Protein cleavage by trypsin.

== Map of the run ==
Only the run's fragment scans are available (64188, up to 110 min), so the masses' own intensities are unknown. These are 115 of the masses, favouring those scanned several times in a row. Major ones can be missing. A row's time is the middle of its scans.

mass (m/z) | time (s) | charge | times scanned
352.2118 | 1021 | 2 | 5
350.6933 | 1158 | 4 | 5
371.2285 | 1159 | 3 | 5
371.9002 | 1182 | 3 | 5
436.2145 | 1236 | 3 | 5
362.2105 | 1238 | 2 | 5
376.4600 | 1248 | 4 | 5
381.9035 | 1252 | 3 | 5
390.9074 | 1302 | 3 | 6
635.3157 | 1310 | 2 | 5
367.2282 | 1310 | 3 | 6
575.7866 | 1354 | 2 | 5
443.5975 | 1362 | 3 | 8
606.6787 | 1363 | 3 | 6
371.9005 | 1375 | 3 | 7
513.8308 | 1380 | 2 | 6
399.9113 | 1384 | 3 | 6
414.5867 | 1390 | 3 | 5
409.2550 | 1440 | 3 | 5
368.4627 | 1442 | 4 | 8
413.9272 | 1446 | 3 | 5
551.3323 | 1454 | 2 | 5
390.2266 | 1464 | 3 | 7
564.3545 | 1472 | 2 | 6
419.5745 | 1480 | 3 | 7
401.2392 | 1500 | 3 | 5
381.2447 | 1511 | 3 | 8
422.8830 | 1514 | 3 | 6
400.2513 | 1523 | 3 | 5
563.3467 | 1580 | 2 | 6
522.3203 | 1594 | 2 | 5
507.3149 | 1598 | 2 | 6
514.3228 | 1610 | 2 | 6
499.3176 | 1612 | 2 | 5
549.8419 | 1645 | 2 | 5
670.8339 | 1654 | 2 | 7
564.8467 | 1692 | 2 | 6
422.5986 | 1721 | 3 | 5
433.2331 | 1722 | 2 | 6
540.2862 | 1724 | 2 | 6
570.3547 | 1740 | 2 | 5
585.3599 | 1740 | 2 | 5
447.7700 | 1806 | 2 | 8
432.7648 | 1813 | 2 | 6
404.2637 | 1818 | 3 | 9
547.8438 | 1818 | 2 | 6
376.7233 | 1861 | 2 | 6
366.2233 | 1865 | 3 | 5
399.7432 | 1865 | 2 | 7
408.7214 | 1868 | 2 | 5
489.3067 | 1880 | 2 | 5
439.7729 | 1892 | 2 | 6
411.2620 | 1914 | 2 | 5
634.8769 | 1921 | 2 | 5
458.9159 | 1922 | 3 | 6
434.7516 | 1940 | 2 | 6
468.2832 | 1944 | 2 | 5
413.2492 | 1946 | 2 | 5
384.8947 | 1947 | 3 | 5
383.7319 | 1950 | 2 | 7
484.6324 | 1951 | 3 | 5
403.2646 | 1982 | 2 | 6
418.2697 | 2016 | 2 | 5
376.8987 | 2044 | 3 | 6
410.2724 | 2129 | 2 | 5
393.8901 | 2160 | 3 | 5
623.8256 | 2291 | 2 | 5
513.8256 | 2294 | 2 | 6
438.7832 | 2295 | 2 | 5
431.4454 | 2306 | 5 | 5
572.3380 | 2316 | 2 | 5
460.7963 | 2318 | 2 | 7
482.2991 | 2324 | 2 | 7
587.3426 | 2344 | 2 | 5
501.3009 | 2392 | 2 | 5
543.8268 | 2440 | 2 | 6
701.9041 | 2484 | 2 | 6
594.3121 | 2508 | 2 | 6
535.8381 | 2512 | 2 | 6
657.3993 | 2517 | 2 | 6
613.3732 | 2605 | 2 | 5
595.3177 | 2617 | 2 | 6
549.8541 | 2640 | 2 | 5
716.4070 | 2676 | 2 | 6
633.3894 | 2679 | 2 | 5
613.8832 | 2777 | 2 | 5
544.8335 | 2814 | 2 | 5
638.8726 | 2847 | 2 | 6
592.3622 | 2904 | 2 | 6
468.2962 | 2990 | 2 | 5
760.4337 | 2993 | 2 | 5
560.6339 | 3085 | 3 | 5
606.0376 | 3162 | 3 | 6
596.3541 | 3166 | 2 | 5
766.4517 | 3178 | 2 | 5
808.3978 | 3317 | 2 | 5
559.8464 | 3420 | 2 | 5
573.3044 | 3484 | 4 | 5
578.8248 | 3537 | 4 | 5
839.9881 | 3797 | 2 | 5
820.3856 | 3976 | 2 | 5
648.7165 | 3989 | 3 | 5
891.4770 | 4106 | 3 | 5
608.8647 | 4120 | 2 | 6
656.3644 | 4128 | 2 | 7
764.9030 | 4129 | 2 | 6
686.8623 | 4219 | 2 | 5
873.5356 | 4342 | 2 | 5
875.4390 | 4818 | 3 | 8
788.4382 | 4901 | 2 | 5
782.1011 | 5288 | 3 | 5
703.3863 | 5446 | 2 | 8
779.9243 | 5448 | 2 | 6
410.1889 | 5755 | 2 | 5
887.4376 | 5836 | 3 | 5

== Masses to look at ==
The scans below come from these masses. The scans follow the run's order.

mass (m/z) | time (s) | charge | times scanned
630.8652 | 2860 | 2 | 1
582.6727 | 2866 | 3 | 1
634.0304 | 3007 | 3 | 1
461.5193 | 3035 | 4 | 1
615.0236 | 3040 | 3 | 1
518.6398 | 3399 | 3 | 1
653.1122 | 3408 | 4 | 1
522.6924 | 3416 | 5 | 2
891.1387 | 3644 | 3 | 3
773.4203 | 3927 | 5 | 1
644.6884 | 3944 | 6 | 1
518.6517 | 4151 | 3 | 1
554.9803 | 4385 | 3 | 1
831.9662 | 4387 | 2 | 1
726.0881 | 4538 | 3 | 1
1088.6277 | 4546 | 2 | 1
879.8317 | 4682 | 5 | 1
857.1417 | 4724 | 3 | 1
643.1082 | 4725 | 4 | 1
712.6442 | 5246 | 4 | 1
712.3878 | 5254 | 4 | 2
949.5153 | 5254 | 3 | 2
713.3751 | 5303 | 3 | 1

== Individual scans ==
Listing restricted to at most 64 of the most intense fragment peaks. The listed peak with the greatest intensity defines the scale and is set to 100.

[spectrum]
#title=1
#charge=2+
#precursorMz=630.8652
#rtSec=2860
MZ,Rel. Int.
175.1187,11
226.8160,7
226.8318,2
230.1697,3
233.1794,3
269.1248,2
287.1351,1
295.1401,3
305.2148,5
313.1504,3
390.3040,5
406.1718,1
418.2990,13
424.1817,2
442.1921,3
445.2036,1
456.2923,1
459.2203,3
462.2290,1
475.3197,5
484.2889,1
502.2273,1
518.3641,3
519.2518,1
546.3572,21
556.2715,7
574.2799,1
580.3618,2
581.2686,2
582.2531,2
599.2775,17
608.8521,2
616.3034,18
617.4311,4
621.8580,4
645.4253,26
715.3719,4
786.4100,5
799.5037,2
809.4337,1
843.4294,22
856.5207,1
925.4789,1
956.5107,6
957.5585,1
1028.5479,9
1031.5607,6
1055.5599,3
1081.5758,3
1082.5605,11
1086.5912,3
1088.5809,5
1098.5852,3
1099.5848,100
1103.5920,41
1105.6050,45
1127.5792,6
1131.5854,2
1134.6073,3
Suggested sequence: [TMTpro]-LGAVPGGTER
Conf.: high
Peak labels: 645.4253 b4+; 843.4294 y9+; 546.3572 b3+; 616.3034 y6+; 599.2775 y6-NH3+; 418.2990 b1+; 175.1187 y1+; 390.3040 a1+; 305.2148 cleaved tag; 786.4100 y8+; 475.3197 b2+; 715.3719 y7+; 617.4311 a4+; 621.8580 parent-H2O++; 442.1921 int PGGTE; 518.3641 a3+; 313.1504 int PGGT; 799.5037 b6+; 445.2036 y4-NH3+; 462.2290 y4+; 856.5207 b7+; 287.1351 y2-NH3+; 519.2518 y5+; 502.2273 y5-NH3+

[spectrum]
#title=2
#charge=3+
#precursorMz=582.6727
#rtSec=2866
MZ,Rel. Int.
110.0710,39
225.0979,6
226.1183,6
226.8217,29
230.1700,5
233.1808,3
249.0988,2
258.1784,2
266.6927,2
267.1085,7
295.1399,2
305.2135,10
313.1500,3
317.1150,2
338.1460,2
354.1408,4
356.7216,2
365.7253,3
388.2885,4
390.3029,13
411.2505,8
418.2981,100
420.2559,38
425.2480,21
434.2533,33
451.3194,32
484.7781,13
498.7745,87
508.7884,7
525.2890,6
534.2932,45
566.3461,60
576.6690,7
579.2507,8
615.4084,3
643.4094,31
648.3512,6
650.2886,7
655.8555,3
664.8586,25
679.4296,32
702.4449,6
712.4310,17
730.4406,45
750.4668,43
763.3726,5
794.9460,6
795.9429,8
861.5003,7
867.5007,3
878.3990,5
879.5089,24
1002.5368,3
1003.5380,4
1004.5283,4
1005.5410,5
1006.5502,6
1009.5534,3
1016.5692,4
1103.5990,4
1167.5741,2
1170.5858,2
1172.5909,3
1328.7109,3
Suggested sequence: [TMTpro]-IPQSHEAIDK[TMTpro]
Conf.: high
Peak labels: 418.2981 b1+; 498.7745 b6++; 566.3461 y2+; 730.4406 b4+; 534.2932 b7++; 750.4668 y4+; 110.0710 H immonium; 434.2533 b5++; 451.3194 y1+; 679.4296 y3+; 643.4094 b3+; 664.8586 y9++; 879.5089 y5+; 425.2480 b5-H2O++; 712.4310 b4-H2O+; 390.3029 a1+; 305.2135 cleaved tag; 579.2507 int PQSHE; 508.7884 y6++; 861.5003 y5-H2O+; 650.2886 int PQSHEA; 267.1085 int HE; 576.6690 parent-H2O+++; 225.0979 int SH; 648.3512 b9++; 525.2890 b7-H2O++; 702.4449 a4+; 226.1183 int PQ; 354.1408 int SHE; 1103.5990 y7+; 1016.5692 y6+; 615.4084 a3+; 655.8555 y9-H2O++; 1328.7109 y9+; 867.5007 b5+; 313.1500 int PQS; 295.1399 int PQS-H2O; 249.0988 int HE-H2O; 338.1460 int HEA

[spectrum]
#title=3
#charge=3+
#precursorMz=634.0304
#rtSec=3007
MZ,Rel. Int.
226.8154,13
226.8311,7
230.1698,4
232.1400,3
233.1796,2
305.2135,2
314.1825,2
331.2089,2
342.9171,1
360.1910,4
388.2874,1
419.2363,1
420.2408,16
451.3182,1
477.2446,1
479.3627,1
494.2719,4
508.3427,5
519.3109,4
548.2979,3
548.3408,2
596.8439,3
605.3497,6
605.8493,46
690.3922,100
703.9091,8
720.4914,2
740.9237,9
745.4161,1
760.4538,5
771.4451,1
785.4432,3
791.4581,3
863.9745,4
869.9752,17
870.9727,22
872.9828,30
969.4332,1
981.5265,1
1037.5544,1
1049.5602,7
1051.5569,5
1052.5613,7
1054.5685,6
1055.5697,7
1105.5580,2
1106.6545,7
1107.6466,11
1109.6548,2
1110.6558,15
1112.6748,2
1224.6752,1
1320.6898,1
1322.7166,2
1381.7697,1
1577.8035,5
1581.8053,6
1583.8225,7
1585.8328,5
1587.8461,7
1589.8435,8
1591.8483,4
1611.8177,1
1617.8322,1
Suggested sequence: [TMTpro]-DVSGK[TMTpro]DPVYVGR
Conf.: high
Peak labels: 690.3922 y6+; 605.8493 b6++; 420.2408 b1+; 740.9237 y11++; 703.9091 b8++; 519.3109 b2+; 494.2719 y4+; 360.1910 int PVY; 785.4432 b9++; 596.8439 b6-H2O++; 232.1400 y2+; 548.3408 b5++; 331.2089 y3+; 314.1825 y3-NH3+; 305.2135 cleaved tag; 1381.7697 y10+; 477.2446 y4-NH3+

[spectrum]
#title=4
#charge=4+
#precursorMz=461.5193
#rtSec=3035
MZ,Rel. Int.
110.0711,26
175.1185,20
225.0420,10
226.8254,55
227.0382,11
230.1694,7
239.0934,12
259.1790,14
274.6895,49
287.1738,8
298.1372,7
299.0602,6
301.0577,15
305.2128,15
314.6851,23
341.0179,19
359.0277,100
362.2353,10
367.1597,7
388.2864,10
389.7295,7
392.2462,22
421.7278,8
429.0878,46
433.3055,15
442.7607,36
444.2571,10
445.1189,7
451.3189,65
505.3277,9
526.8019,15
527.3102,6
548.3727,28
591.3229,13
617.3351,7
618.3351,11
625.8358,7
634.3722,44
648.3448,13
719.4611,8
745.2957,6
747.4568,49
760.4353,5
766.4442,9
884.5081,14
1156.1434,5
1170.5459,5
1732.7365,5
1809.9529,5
Suggested sequence: [TMTpro]-SIEIHPAENPK[TMTpro]
Conf.: high
Peak labels: 451.3189 y1+; 274.6895 y2++; 747.4568 b4+; 634.3722 b3+; 442.7607 b5++; 548.3727 y2+; 110.0711 H immonium; 392.2462 b1+; 305.2128 cleaved tag; 526.8019 b7++; 433.3055 y1-H2O+; 884.5081 b5+; 591.3229 b8++; 648.3448 b9++; 505.3277 b2+; 719.4611 a4+; 298.1372 int PAE

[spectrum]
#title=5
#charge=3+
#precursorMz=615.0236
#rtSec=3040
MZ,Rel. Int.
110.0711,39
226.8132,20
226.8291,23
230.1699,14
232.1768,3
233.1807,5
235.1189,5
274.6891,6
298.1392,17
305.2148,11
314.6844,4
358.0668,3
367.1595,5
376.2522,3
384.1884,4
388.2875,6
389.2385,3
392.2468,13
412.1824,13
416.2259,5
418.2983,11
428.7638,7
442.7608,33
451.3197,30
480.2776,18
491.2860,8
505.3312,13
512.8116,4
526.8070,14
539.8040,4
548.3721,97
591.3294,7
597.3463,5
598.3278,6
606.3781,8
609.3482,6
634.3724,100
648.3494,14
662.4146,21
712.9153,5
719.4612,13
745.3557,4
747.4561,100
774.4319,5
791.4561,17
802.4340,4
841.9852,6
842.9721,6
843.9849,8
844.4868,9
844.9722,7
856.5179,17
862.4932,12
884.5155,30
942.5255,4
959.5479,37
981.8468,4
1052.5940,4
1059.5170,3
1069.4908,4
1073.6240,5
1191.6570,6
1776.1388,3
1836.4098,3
Same neutral mass as scan 4, at another charge and at about the same time. Shared peaks include scan 4's b5+, b5++, b7++, b8++, b9++, y1+, y2+ and y2++.
Suggested sequence: [TMTpro]-SIEIHPAENPK[TMTpro]
Conf.: high
Peak labels: 747.4561 b4+; 634.3724 b3+; 548.3721 y2+; 110.0711 H immonium; 959.5479 y6+; 442.7608 b5++; 884.5155 b5+; 451.3197 y1+; 662.4146 y3+; 480.2776 y6++; 298.1392 int PAE; 791.4561 y4+; 856.5179 a5+; 526.8070 b7++; 648.3494 b9++; 719.4612 a4+; 412.1824 int PAEN; 392.2468 b1+; 505.3312 b2+; 862.4932 y5+; 305.2148 cleaved tag; 844.4868 y5-H2O+; 491.2860 b6++; 606.3781 a3+; 591.3294 b8++; 274.6891 y2++; 609.3482 parent-NH3+++; 235.1189 int HP; 774.4319 y4-NH3+; 942.5255 y6-NH3+; 539.8040 y7-H2O++

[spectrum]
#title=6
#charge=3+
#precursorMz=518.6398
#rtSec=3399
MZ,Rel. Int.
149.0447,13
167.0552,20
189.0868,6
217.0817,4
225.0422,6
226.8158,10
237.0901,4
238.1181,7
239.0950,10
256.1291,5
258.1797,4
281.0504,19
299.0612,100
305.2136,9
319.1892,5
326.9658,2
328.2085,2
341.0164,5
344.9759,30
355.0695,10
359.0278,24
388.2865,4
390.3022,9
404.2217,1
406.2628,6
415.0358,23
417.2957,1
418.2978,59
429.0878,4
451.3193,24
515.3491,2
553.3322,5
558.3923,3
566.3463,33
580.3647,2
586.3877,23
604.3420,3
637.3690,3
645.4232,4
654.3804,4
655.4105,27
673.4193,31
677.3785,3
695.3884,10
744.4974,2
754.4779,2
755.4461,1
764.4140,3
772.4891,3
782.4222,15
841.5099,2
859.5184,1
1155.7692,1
Suggested sequence: [TMTpro]-LPASVSEDK[TMTpro]
Conf.: high
Peak labels: 418.2978 b1+; 566.3463 y2+; 673.4193 b4+; 655.4105 b4-H2O+; 451.3193 y1+; 586.3877 b3+; 782.4222 y4+; 695.3884 y3+; 305.2136 cleaved tag; 390.3022 a1+; 238.1181 int PAS-H2O; 189.0868 int SE-CO; 256.1291 int PAS; 645.4232 a4+; 217.0817 int SE; 558.3923 a3+; 764.4140 y4-H2O+; 677.3785 y3-H2O+; 772.4891 b5+; 744.4974 a5+; 841.5099 b6-H2O+; 515.3491 b2+; 754.4779 b5-H2O+; 859.5184 b6+

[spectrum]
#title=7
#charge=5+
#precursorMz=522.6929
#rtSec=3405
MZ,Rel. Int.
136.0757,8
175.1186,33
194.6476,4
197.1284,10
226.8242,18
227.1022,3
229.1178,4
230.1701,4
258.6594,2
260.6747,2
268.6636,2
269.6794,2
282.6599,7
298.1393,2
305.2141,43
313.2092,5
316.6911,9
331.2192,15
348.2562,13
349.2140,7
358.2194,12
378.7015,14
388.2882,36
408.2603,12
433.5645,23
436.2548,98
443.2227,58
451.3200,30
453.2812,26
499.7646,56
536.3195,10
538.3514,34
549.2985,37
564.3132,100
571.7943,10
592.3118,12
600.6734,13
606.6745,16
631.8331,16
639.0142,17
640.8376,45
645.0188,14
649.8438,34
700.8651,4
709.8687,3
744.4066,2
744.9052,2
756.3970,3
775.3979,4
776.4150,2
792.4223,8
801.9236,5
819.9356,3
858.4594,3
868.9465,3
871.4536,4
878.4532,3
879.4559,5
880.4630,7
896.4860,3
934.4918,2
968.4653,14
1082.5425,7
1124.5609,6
Suggested sequence: [TMTpro]-MQIDSK[TMTpro]PEELDRLDRR
Conf.: high
Peak labels: 564.3132 b2+; 436.2548 b1+; 640.8376 y10-H2O++; 305.2141 cleaved tag; 649.8438 y10++; 175.1186 y1+; 433.5645 y10+++; 606.6745 y12+++; 331.2192 y2+; 645.0188 y13+++; 408.2603 a1+; 358.2194 y5++; 592.3118 y9-H2O++; 536.3195 a2+; 792.4223 b4+; 349.2140 y5-H2O++; 879.4559 b5+; 313.2092 y2-H2O+; 775.3979 b4-NH3+; 229.1178 int ID; 227.1022 int PE

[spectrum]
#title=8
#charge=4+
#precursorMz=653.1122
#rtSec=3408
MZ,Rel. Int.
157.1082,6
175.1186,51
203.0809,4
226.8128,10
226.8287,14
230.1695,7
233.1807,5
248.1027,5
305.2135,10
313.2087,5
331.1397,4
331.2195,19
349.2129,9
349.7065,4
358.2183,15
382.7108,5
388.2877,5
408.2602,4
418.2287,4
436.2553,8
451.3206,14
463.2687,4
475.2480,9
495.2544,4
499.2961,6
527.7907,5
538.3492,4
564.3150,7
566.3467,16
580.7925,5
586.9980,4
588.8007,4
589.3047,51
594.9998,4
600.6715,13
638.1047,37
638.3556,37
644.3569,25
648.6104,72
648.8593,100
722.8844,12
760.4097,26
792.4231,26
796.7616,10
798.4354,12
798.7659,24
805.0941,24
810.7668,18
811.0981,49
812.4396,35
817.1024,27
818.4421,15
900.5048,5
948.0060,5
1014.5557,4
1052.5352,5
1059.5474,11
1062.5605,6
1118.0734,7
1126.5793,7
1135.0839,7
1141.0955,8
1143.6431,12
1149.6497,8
The same neutral mass as scan 7, in a different charge state and at about the same time. Shared peaks include scan 7's b1+, b2+, b4+, y1+, y2+ and y5++.
Suggested sequence: [TMTpro]-MQIDSK[TMTpro]PEELDRLDRR
Conf.: fairly high
Peak labels: 648.8593 parent-NH3++++; 648.6104 parent-H2O++++; 175.1186 y1+; 812.4396 b15+++; 760.4097 b14+++; 792.4231 b4+; 331.2195 y2+; 358.2183 y5++; 305.2135 cleaved tag; 349.2129 y5-H2O++; 436.2553 b1+; 564.3150 b2+; 157.1082 y1-H2O+; 313.2087 y2-H2O+; 527.7907 y8-H2O++; 900.5048 y12-H2O++; 948.0060 b11++; 463.2687 y7-H2O++; 349.7065 y5-NH3++; 408.2602 a1+; 1014.5557 y14-H2O++

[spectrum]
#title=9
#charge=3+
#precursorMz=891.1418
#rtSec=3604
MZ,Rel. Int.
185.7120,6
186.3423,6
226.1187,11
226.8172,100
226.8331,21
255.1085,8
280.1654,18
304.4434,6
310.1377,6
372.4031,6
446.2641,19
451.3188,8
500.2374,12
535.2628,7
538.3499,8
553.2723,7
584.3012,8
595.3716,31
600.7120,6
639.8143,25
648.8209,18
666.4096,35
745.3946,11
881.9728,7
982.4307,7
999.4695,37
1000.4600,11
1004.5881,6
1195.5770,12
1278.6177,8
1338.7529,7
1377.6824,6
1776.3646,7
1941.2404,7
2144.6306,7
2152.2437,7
Suggested sequence: SQTVHFQGNPVTVANSIPQAGSK[TMTpro]
Conf.: fairly high
Peak labels: 999.4695 b9+; 666.4096 y4+; 595.3716 y3+; 639.8143 b12-H2O++; 446.2641 y6++; 648.8209 b12++; 1195.5770 b11+; 500.2374 b9++; 226.1187 int PQ; 538.3499 y2+; 451.3188 y1+; 1278.6177 b12-H2O+; 535.2628 b5-H2O+; 982.4307 b9-NH3+; 553.2723 b5+; 1377.6824 b13-H2O+; 1004.5881 y7+

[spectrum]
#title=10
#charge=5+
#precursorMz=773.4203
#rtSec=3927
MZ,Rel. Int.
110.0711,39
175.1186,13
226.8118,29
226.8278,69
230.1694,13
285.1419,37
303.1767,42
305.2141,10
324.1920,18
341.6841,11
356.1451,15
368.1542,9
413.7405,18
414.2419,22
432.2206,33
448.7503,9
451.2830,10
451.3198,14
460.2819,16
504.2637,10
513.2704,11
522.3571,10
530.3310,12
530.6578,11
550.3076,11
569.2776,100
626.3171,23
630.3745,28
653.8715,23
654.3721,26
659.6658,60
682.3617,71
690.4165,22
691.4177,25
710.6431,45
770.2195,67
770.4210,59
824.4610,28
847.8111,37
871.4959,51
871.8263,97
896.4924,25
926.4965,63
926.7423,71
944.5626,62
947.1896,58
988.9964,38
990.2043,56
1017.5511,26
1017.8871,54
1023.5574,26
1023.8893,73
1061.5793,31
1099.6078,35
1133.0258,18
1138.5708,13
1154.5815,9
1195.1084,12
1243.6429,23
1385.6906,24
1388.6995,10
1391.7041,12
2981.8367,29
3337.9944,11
Suggested sequence: [TMTpro]-RADEGK[TMTpro]LPLALDSRPPSEAPEETLLHEQR
Conf.: high
Peak labels: 569.2776 y4+; 871.8263 b19+++ isotope; 1023.8893 b23+++ isotope; 682.3617 y5+; 944.5626 b12++; 871.4959 b19+++; 303.1767 y2+; 110.0711 H immonium; 285.1419 y4++; 847.8111 b18+++; 432.2206 y3+; 1023.5574 b23+++; 896.4924 y7+; 626.3171 y10++; 324.1920 b3++; 460.2819 b7+++; 356.1451 int PEE; 175.1186 y1+; 530.3310 b9+++; 341.6841 y5++; 513.2704 y8++; 305.2141 cleaved tag; 504.2637 y8-H2O++; 1154.5815 y9+; 448.7503 y7++

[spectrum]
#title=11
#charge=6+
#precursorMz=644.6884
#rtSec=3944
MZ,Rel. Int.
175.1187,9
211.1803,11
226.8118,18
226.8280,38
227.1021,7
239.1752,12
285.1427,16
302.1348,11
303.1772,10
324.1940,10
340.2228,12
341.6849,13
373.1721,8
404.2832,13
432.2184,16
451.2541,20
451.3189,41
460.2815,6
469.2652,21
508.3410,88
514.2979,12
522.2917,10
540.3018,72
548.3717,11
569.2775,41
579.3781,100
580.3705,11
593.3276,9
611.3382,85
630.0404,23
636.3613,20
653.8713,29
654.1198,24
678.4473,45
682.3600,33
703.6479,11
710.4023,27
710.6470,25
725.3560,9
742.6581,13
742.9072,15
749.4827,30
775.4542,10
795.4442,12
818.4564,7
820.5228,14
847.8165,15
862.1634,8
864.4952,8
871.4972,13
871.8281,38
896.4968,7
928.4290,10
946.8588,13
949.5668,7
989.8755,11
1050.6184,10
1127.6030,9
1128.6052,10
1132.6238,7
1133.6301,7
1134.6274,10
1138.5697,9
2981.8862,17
The same neutral mass as scan 10, in a different charge state and at about the same time. The peaks in common include that scan's y1+, y2+, y3+, y4+, y4++, y5+, y5++ and y7+.
Suggested sequence: [TMTpro]-RADEGK[TMTpro]LPLALDSRPPSEAPEETLLHEQR
Conf.: fairly high
Peak labels: 569.2775 y4+; 871.8281 b19+++ isotope; 682.3600 y5+; 630.0404 b12+++; 285.1427 y4++; 432.2184 y3+; 847.8165 b18+++; 946.8588 b21+++; 871.4972 b19+++; 341.6849 y5++; 795.4442 y6+; 989.8755 b22+++; 324.1940 b3++; 303.1772 y2+; 175.1187 y1+; 896.4968 y7+; 460.2815 b7+++

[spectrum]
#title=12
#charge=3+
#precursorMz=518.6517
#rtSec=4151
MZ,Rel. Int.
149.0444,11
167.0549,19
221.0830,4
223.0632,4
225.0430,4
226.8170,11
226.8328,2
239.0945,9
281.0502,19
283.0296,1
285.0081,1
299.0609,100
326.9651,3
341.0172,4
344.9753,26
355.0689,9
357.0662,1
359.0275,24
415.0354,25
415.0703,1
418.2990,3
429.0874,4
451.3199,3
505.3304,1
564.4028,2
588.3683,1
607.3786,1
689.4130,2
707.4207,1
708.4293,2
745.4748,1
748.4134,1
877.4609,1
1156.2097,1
Suggested sequence: [TMTpro]-SLQDELLK[TMTpro]
Conf.: fairly high
Peak labels: 451.3199 y1+; 564.4028 y2+; 877.4609 b5+; 505.3304 b2+; 748.4134 b4+

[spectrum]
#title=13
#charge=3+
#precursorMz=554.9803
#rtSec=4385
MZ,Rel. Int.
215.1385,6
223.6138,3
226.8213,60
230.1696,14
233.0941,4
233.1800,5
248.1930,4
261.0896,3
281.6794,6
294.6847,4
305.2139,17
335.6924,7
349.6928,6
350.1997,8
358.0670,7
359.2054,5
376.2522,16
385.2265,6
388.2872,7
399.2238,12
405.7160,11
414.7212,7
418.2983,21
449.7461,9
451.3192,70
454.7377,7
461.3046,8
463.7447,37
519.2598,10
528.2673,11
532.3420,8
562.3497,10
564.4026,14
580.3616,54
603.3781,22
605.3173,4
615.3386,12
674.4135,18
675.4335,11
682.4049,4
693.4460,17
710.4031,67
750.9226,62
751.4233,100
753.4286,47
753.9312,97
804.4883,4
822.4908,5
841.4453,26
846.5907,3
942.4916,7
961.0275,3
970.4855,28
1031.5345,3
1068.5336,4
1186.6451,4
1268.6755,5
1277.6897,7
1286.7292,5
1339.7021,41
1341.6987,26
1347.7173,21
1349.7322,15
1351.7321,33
Suggested sequence: [TMTpro]-LYEMEIEK[TMTpro]
Conf.: high
Peak labels: 451.3192 y1+; 710.4031 b3+; 580.3616 y2+; 970.4855 b5+; 841.4453 b4+; 418.2983 b1+; 693.4460 y3+; 305.2139 cleaved tag; 675.4335 y3-H2O+; 562.3497 y2-H2O+; 942.4916 a5+; 281.6794 y2-H2O++; 822.4908 y4+; 682.4049 a3+

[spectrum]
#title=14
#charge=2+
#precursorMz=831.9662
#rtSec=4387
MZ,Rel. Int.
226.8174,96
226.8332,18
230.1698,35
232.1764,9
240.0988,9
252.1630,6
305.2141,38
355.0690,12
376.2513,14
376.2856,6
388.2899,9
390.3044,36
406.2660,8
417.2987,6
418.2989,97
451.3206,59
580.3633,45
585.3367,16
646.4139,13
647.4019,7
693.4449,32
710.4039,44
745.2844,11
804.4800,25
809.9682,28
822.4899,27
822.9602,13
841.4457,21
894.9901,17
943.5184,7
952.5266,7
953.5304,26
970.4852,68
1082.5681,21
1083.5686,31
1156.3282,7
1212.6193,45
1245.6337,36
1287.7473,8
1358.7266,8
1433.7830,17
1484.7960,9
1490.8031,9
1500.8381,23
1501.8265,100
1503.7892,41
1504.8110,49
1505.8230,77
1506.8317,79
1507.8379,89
The same neutral mass as scan 13, at another charge and at about the same time. Recurring here: scan 13's b1+, b3+, b4+, b5+, y1+, y2+, y3+ and y4+.
Suggested sequence: [TMTpro]-LYEMEIEK[TMTpro]
Conf.: high
Peak labels: 418.2989 b1+; 970.4852 b5+; 451.3206 y1+; 1212.6193 b7+; 580.3633 y2+; 710.4039 b3+; 305.2141 cleaved tag; 1245.6337 y7+; 390.3044 a1+; 693.4449 y3+; 1083.5686 b6+; 822.4899 y4+; 953.5304 y5+; 804.4800 y4-H2O+; 1082.5681 y6+; 841.4457 b4+; 822.9602 parent-H2O++

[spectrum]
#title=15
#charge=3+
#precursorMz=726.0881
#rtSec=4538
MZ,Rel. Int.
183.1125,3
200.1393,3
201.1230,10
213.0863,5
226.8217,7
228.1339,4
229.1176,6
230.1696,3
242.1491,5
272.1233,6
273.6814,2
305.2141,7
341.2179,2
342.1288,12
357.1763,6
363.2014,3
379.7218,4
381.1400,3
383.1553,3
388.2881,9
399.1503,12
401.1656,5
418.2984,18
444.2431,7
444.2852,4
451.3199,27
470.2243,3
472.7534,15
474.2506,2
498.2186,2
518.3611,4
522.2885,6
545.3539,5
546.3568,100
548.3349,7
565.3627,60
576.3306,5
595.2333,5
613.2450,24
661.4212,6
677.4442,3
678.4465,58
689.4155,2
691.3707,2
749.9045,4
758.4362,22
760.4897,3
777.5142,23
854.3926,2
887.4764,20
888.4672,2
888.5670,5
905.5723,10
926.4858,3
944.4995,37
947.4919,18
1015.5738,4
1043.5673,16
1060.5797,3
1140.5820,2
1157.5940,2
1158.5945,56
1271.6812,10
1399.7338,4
Suggested sequence: [TMTpro]-LQPDEGVDIQVLNK[TMTpro]
Conf.: high
Peak labels: 546.3568 b2+; 565.3627 y2+; 678.4465 y3+; 1158.5945 b8+; 944.4995 b6+; 451.3199 y1+; 613.2450 int PDEGVD; 777.5142 y4+; 758.4362 b4+; 887.4764 b5+; 418.2984 b1+; 1043.5673 b7+; 342.1288 int PDE; 399.1503 int PDEG; 1271.6812 b9+; 905.5723 y5+; 201.1230 int DI-CO; 548.3349 y2-NH3+; 305.2141 cleaved tag; 661.4212 y3-NH3+; 272.1233 int GVD; 229.1176 int DI; 357.1763 int DIQ; 213.0863 int PD; 242.1491 int IQ; 401.1656 int DEGV; 228.1339 int QV; 1015.5738 a7+; 1399.7338 b10+; 518.3611 a2+; 926.4858 b6-H2O+; 200.1393 int QV-CO; 760.4897 y4-NH3+; 498.2186 int PDEGV; 341.2179 int IQV; 1140.5820 b8-H2O+

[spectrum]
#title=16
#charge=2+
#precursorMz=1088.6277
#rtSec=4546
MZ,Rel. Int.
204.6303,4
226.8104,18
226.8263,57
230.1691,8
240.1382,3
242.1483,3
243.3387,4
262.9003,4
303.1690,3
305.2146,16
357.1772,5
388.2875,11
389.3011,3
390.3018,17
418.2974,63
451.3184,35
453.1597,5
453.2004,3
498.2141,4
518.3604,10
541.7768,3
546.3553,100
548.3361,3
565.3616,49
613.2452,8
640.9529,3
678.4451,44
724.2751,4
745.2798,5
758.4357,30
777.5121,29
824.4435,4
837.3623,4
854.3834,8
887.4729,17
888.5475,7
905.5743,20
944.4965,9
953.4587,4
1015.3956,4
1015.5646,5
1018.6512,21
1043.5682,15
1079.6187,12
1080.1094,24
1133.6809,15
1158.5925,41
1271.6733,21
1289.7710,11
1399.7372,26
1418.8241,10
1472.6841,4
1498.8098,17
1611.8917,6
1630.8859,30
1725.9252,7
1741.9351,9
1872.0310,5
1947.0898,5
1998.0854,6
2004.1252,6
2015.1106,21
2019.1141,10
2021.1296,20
Same neutral mass as scan 15, in a different charge state and at about the same time. Recurring here: scan 15's b8+, b9+, b10+, y1+, y2+, y3+, y4+ and y5+.
Suggested sequence: [TMTpro]-LQPDEGVDIQVLNK[TMTpro]
Conf.: high
Peak labels: 546.3553 b2+; 418.2974 b1+; 565.3616 y2+; 678.4451 y3+; 1158.5925 b8+; 451.3184 y1+; 1630.8859 y12+; 758.4357 b4+; 777.5121 y4+; 1399.7372 b10+; 1080.1094 parent-NH3++; 1271.6733 b9+; 1018.6512 y6+; 905.5743 y5+; 1498.8098 b11+; 887.4729 b5+; 390.3018 a1+; 305.2146 cleaved tag; 1043.5682 b7+; 1133.6809 y7+; 1079.6187 parent-H2O++; 1289.7710 y9+; 518.3604 a2+; 1418.8241 y10+; 944.4965 b6+; 1741.9351 y13-NH3+; 613.2452 int PDEGVD; 888.5475 y5-NH3+; 1725.9252 b13+; 1611.8917 b12+; 1015.5646 a7+; 357.1772 int DIQ; 498.2141 int PDEGV; 548.3361 y2-NH3+; 242.1483 int IQ

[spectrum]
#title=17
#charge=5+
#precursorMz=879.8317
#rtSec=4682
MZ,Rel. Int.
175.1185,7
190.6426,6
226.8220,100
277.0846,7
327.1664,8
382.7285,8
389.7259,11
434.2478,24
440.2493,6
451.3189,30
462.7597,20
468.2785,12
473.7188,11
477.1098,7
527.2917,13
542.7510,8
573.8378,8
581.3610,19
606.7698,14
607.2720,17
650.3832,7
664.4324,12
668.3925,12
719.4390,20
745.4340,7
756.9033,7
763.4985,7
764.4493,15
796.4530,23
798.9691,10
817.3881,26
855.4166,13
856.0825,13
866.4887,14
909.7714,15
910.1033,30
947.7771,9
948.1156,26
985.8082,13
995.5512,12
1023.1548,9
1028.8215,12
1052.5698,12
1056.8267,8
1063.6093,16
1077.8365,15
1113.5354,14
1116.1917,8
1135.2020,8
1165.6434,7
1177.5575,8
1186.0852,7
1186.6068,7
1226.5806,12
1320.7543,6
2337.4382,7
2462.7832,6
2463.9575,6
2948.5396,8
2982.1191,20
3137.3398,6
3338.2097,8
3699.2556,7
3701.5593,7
Suggested sequence: [TMTpro]-YLSQAGAGLM[Oxidation]ELDYLPSDK[TMTpro]VYEDEHPNDDSSRR
Conf.: fairly high
Peak labels: 948.1156 y21+++ isotope; 817.3881 y18+++; 796.4530 b4+; 581.3610 b2+; 607.2720 y10++ isotope; 606.7698 y10++; 995.5512 b7+; 1052.5698 b8+; 668.3925 b3+; 468.2785 b1+; 473.7188 y8++; 947.7771 y21+++; 175.1185 y1+; 650.3832 b3-H2O+; 1165.6434 b9+

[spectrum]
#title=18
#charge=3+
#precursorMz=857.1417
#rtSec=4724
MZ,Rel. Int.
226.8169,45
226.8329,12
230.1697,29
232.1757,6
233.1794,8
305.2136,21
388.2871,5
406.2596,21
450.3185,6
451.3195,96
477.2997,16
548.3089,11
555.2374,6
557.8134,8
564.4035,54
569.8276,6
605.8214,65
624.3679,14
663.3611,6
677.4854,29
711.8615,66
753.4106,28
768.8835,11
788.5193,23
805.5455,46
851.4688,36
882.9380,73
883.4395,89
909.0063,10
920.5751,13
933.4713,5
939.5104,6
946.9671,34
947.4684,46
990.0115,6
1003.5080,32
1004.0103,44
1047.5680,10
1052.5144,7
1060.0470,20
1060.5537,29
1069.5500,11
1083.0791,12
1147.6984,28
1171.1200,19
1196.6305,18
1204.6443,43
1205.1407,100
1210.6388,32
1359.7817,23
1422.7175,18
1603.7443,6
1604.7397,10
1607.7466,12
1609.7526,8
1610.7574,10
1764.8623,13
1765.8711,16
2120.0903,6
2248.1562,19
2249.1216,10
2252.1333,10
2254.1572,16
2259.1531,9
Suggested sequence: [TMTpro]-TAFEVSRDPDNLDQLLK[TMTpro]
Conf.: high
Peak labels: 451.3195 y1+; 883.4395 b13++ isotope; 882.9380 b13++; 711.8615 b10++; 605.8214 b8++; 564.4035 y2+; 805.5455 y4+; 947.4684 b14++ isotope; 1004.0103 b15++ isotope; 851.4688 parent-NH3+++; 946.9671 b14++; 1210.6388 b8+; 1003.5080 b15++; 1060.5537 b16++ isotope; 677.4854 y3+; 753.4106 b4+; 1147.6984 y7+; 1359.7817 y9+; 788.5193 y4-NH3+; 305.2136 cleaved tag; 406.2596 b1+; 1060.0470 b16++; 1422.7175 b10+; 477.2997 b2+; 1765.8711 b13+ isotope; 624.3679 b3+; 1764.8623 b13+; 920.5751 y5+; 548.3089 b7++; 768.8835 b11++; 909.0063 y13++; 555.2374 int PDNLD; 939.5104 b6+

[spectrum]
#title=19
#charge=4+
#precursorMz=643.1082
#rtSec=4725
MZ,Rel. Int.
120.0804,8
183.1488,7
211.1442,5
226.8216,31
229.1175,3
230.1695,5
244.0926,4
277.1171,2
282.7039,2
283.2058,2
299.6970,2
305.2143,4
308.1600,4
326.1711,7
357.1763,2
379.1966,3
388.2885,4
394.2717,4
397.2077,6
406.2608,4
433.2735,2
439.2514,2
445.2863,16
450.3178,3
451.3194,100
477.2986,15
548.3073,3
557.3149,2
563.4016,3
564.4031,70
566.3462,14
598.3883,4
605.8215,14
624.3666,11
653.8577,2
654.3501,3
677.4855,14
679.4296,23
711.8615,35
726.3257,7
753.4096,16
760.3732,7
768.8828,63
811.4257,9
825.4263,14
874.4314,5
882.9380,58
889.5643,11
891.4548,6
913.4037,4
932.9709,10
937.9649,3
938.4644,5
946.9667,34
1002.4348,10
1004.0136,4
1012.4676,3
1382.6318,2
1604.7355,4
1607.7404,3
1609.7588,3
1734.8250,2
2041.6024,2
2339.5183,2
The same neutral mass as scan 18, in a different charge state and at about the same time. Shared peaks include scan 18's b8++, b10++, b11++, b13++, b14++, y1+, y2+ and y3+.
Suggested sequence: [TMTpro]-TAFEVSRDPDNLDQLLK[TMTpro]
Conf.: high
Peak labels: 451.3194 y1+; 564.4031 y2+; 768.8828 b11++; 882.9380 b13++; 711.8615 b10++; 946.9667 b14++; 753.4096 b4+; 477.2986 b2+; 825.4263 b12++; 605.8215 b8++; 677.4855 y3+; 624.3666 b3+; 120.0804 F immonium; 760.3732 b11-NH3++; 874.4314 b13-NH3++; 938.4644 b14-H2O++ isotope; 244.0926 int DQ; 305.2143 cleaved tag; 406.2608 b1+; 937.9649 b14-H2O++; 548.3073 b7++; 654.3501 b9++; 229.1175 int EV; 277.1171 int FE; 357.1763 int LDQ; 282.7039 y2++

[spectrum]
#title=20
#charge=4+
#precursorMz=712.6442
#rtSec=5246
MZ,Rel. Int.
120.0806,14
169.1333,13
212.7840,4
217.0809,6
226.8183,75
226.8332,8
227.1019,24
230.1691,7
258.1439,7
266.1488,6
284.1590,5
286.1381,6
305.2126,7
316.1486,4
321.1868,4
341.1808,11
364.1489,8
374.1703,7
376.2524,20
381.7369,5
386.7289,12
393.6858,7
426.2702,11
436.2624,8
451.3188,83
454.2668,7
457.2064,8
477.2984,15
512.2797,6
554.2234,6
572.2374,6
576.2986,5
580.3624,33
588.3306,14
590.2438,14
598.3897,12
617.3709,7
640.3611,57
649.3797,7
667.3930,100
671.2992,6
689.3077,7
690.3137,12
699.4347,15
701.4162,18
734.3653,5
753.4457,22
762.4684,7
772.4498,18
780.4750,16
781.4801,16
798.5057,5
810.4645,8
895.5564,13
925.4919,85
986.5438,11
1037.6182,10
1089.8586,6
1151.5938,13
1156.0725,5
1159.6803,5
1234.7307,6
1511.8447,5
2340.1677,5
Suggested sequence: [TMTpro]-ATYLGDPEFTDVPVSGLLSEK[TMTpro] selected as M+1
Conf.: fairly high
Peak labels: 667.3930 y3+; 925.4919 b6+; 451.3188 y1+; 640.3611 b3+; 580.3624 y2+; 227.1019 int PE; 753.4457 b4+; 376.2524 b1+; 781.4801 y4+ isotope; 780.4750 y4+; 477.2984 b2+; 590.2438 int PEFTD; 120.0806 F immonium; 1151.5938 b8+; 690.3137 int PEFTDV isotope; 341.1808 int PVSG; 1037.6182 y7+; 364.1489 int FTD; 810.4645 b5+; 649.3797 y3-H2O+; 374.1703 int PEF; 258.1439 int SGL; 617.3709 y9++; 454.2668 int PVSGL; 762.4684 y4-H2O+; 689.3077 int PEFTDV; 305.2126 cleaved tag; 217.0809 int TD; 266.1488 int PVS-H2O; 286.1381 int LGD; 381.7369 y4-H2O++; 284.1590 int PVS; 316.1486 int TDV

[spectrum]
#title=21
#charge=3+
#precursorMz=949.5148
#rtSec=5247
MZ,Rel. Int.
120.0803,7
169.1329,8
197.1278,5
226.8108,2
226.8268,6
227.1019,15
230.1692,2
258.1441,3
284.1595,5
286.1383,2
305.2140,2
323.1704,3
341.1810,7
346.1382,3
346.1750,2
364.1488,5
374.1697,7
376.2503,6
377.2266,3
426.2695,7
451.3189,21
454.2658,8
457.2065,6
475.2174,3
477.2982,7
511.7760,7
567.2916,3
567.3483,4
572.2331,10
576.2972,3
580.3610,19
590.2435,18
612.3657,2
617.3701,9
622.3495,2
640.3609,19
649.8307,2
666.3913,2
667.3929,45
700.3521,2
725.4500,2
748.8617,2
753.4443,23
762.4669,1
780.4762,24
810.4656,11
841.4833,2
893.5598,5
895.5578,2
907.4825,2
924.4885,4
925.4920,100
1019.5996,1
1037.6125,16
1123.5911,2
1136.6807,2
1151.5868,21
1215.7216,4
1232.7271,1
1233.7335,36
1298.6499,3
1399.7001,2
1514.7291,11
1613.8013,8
Suggested sequence: [TMTpro]-ATYLGDPEFTDVPVSGLLSEK[TMTpro]
Conf.: high
Peak labels: 925.4920 b6+; 667.3929 y3+; 1233.7335 y9+; 780.4762 y4+; 753.4443 b4+; 451.3189 y1+; 1151.5868 b8+; 640.3609 b3+; 580.3610 y2+; 590.2435 int PEFTD; 1037.6125 y7+; 227.1019 int PE; 810.4656 b5+; 1514.7291 b11+; 617.3701 y9++; 454.2658 int PVSGL; 169.1329 int VP-CO; 1613.8013 b12+; 120.0803 F immonium; 341.1810 int PVSG; 477.2982 b2+; 374.1697 int PEF; 376.2503 b1+; 893.5598 y5+; 197.1278 int VP; 284.1595 int PVS; 364.1488 int FTD; 1215.7216 y9-H2O+; 567.3483 int PVSGLL; 346.1382 int FTD-H2O; 1298.6499 b9+; 258.1441 int SGL; 475.2174 int PEFT; 305.2140 cleaved tag; 612.3657 a3+; 907.4825 b6-H2O+; 1136.6807 y8+; 622.3495 b3-H2O+; 1123.5911 a8+; 725.4500 a4+; 286.1383 int LGD; 1399.7001 b10+; 762.4669 y4-H2O+; 1019.5996 y7-H2O+

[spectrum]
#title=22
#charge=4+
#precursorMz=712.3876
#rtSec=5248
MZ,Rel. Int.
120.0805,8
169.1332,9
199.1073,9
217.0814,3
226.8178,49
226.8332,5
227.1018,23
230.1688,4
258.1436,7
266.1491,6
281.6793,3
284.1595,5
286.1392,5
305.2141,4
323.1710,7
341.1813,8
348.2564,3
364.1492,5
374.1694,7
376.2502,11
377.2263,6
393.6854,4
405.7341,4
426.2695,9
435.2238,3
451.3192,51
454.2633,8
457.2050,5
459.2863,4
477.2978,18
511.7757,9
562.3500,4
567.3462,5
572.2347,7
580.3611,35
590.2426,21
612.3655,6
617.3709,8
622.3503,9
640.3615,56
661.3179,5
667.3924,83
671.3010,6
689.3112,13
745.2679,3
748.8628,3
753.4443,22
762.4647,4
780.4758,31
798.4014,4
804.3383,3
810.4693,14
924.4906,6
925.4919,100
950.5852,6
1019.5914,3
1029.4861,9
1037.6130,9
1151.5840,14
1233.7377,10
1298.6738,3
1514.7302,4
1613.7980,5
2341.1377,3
The same neutral mass as scan 21, at another charge and at about the same time. Shared peaks include that scan's b12+, y1+, y2+, y3+, y4+, y7+, y9+ and y9++.
Suggested sequence: [TMTpro]-ATYLGDPEFTDVPVSGLLSEK[TMTpro]
Conf.: high
Peak labels: 925.4919 b6+; 667.3924 y3+; 640.3615 b3+; 451.3192 y1+; 580.3611 y2+; 780.4758 y4+; 227.1018 int PE; 753.4443 b4+; 590.2426 int PEFTD; 477.2978 b2+; 1151.5840 b8+; 810.4693 b5+; 689.3112 int PEFTDV; 376.2502 b1+; 1233.7377 y9+; 199.1073 int PE-CO; 622.3503 b3-H2O+; 1037.6130 y7+; 617.3709 y9++; 341.1813 int PVSG; 454.2633 int PVSGL; 120.0805 F immonium; 258.1436 int SGL; 374.1694 int PEF; 612.3655 a3+; 950.5852 y6+; 266.1491 int PVS-H2O; 284.1595 int PVS; 1613.7980 b12+; 286.1392 int LGD; 567.3462 int PVSGLL; 364.1492 int FTD; 762.4647 y4-H2O+; 305.2141 cleaved tag; 459.2863 b2-H2O+; 562.3500 y2-H2O+; 1514.7302 b11+; 217.0814 int TD; 281.6793 y2-H2O++; 435.2238 int TYLG; 348.2564 a1+

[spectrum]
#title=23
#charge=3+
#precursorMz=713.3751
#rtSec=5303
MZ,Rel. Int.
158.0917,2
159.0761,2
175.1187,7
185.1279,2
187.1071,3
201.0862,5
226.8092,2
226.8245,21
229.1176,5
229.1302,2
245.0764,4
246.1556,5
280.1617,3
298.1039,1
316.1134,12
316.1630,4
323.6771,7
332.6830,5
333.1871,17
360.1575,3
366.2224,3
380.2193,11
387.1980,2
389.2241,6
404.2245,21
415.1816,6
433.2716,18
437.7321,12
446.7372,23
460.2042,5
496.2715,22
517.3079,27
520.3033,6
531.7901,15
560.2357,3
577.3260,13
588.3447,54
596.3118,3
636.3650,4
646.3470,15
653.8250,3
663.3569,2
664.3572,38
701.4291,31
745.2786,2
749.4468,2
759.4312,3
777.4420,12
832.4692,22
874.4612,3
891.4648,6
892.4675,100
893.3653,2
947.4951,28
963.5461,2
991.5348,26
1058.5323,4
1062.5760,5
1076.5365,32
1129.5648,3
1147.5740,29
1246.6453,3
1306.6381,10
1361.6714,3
Suggested sequence: [TMTpro]-QSGSLDVAEDMLALASAR
Conf.: high
Peak labels: 892.4675 b6+; 588.3447 y6+; 664.3572 b4+; 1076.5365 y10+; 701.4291 y7+; 1147.5740 y11+; 947.4951 y9+; 517.3079 y5+; 991.5348 b7+; 832.4692 y8+; 404.2245 y4+; 433.2716 b1+; 333.1871 y3+; 646.3470 b4-H2O+; 577.3260 b3+; 777.4420 b5+; 316.1134 int AED; 1306.6381 b10+; 175.1187 y1+; 520.3033 b2+; 415.1816 int DVAE; 201.0862 int AE; 229.1176 int LD; 1062.5760 b8+; 246.1556 y2+; 1058.5323 y10-H2O+; 245.0764 int ED; 316.1630 y3-NH3+; 636.3650 a4+; 1361.6714 y13+; 874.4612 b6-H2O+; 759.4312 b5-H2O+; 1246.6453 y12+; 360.1575 int DML; 1129.5648 y11-H2O+; 387.1980 y4-NH3+; 229.1302 y2-NH3+; 185.1279 int LA; 963.5461 a7+; 159.0761 int AS; 749.4468 a5+; 158.0917 y1-NH3+; 298.1039 int AED-H2O

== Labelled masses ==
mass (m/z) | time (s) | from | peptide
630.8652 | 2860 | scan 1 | [TMTpro]-LGAVPGGTER
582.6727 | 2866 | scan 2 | [TMTpro]-IPQSHEAIDK[TMTpro]
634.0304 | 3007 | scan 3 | [TMTpro]-DVSGK[TMTpro]DPVYVGR
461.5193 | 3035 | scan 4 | [TMTpro]-SIEIHPAENPK[TMTpro]
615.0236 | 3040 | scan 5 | [TMTpro]-SIEIHPAENPK[TMTpro]
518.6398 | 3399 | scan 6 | [TMTpro]-LPASVSEDK[TMTpro]
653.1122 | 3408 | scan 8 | [TMTpro]-MQIDSK[TMTpro]PEELDRLDRR
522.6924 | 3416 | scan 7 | [TMTpro]-MQIDSK[TMTpro]PEELDRLDRR
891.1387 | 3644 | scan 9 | SQTVHFQGNPVTVANSIPQAGSK[TMTpro]
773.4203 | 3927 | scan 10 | [TMTpro]-RADEGK[TMTpro]LPLALDSRPPSEAPEETLLHEQR
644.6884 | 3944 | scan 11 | [TMTpro]-RADEGK[TMTpro]LPLALDSRPPSEAPEETLLHEQR
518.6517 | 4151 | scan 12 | [TMTpro]-SLQDELLK[TMTpro]
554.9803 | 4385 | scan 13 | [TMTpro]-LYEMEIEK[TMTpro]
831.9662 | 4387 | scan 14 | [TMTpro]-LYEMEIEK[TMTpro]
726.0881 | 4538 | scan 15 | [TMTpro]-LQPDEGVDIQVLNK[TMTpro]
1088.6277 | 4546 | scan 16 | [TMTpro]-LQPDEGVDIQVLNK[TMTpro]
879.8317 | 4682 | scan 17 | [TMTpro]-YLSQAGAGLM[Oxidation]ELDYLPSDK[TMTpro]VYEDEHPNDDSSRR
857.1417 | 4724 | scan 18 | [TMTpro]-TAFEVSRDPDNLDQLLK[TMTpro]
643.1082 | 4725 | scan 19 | [TMTpro]-TAFEVSRDPDNLDQLLK[TMTpro]
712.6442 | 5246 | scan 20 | [TMTpro]-ATYLGDPEFTDVPVSGLLSEK[TMTpro] selected as M+1
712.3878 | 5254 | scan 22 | [TMTpro]-ATYLGDPEFTDVPVSGLLSEK[TMTpro]
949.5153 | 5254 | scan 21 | [TMTpro]-ATYLGDPEFTDVPVSGLLSEK[TMTpro]
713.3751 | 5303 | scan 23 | [TMTpro]-QSGSLDVAEDMLALASAR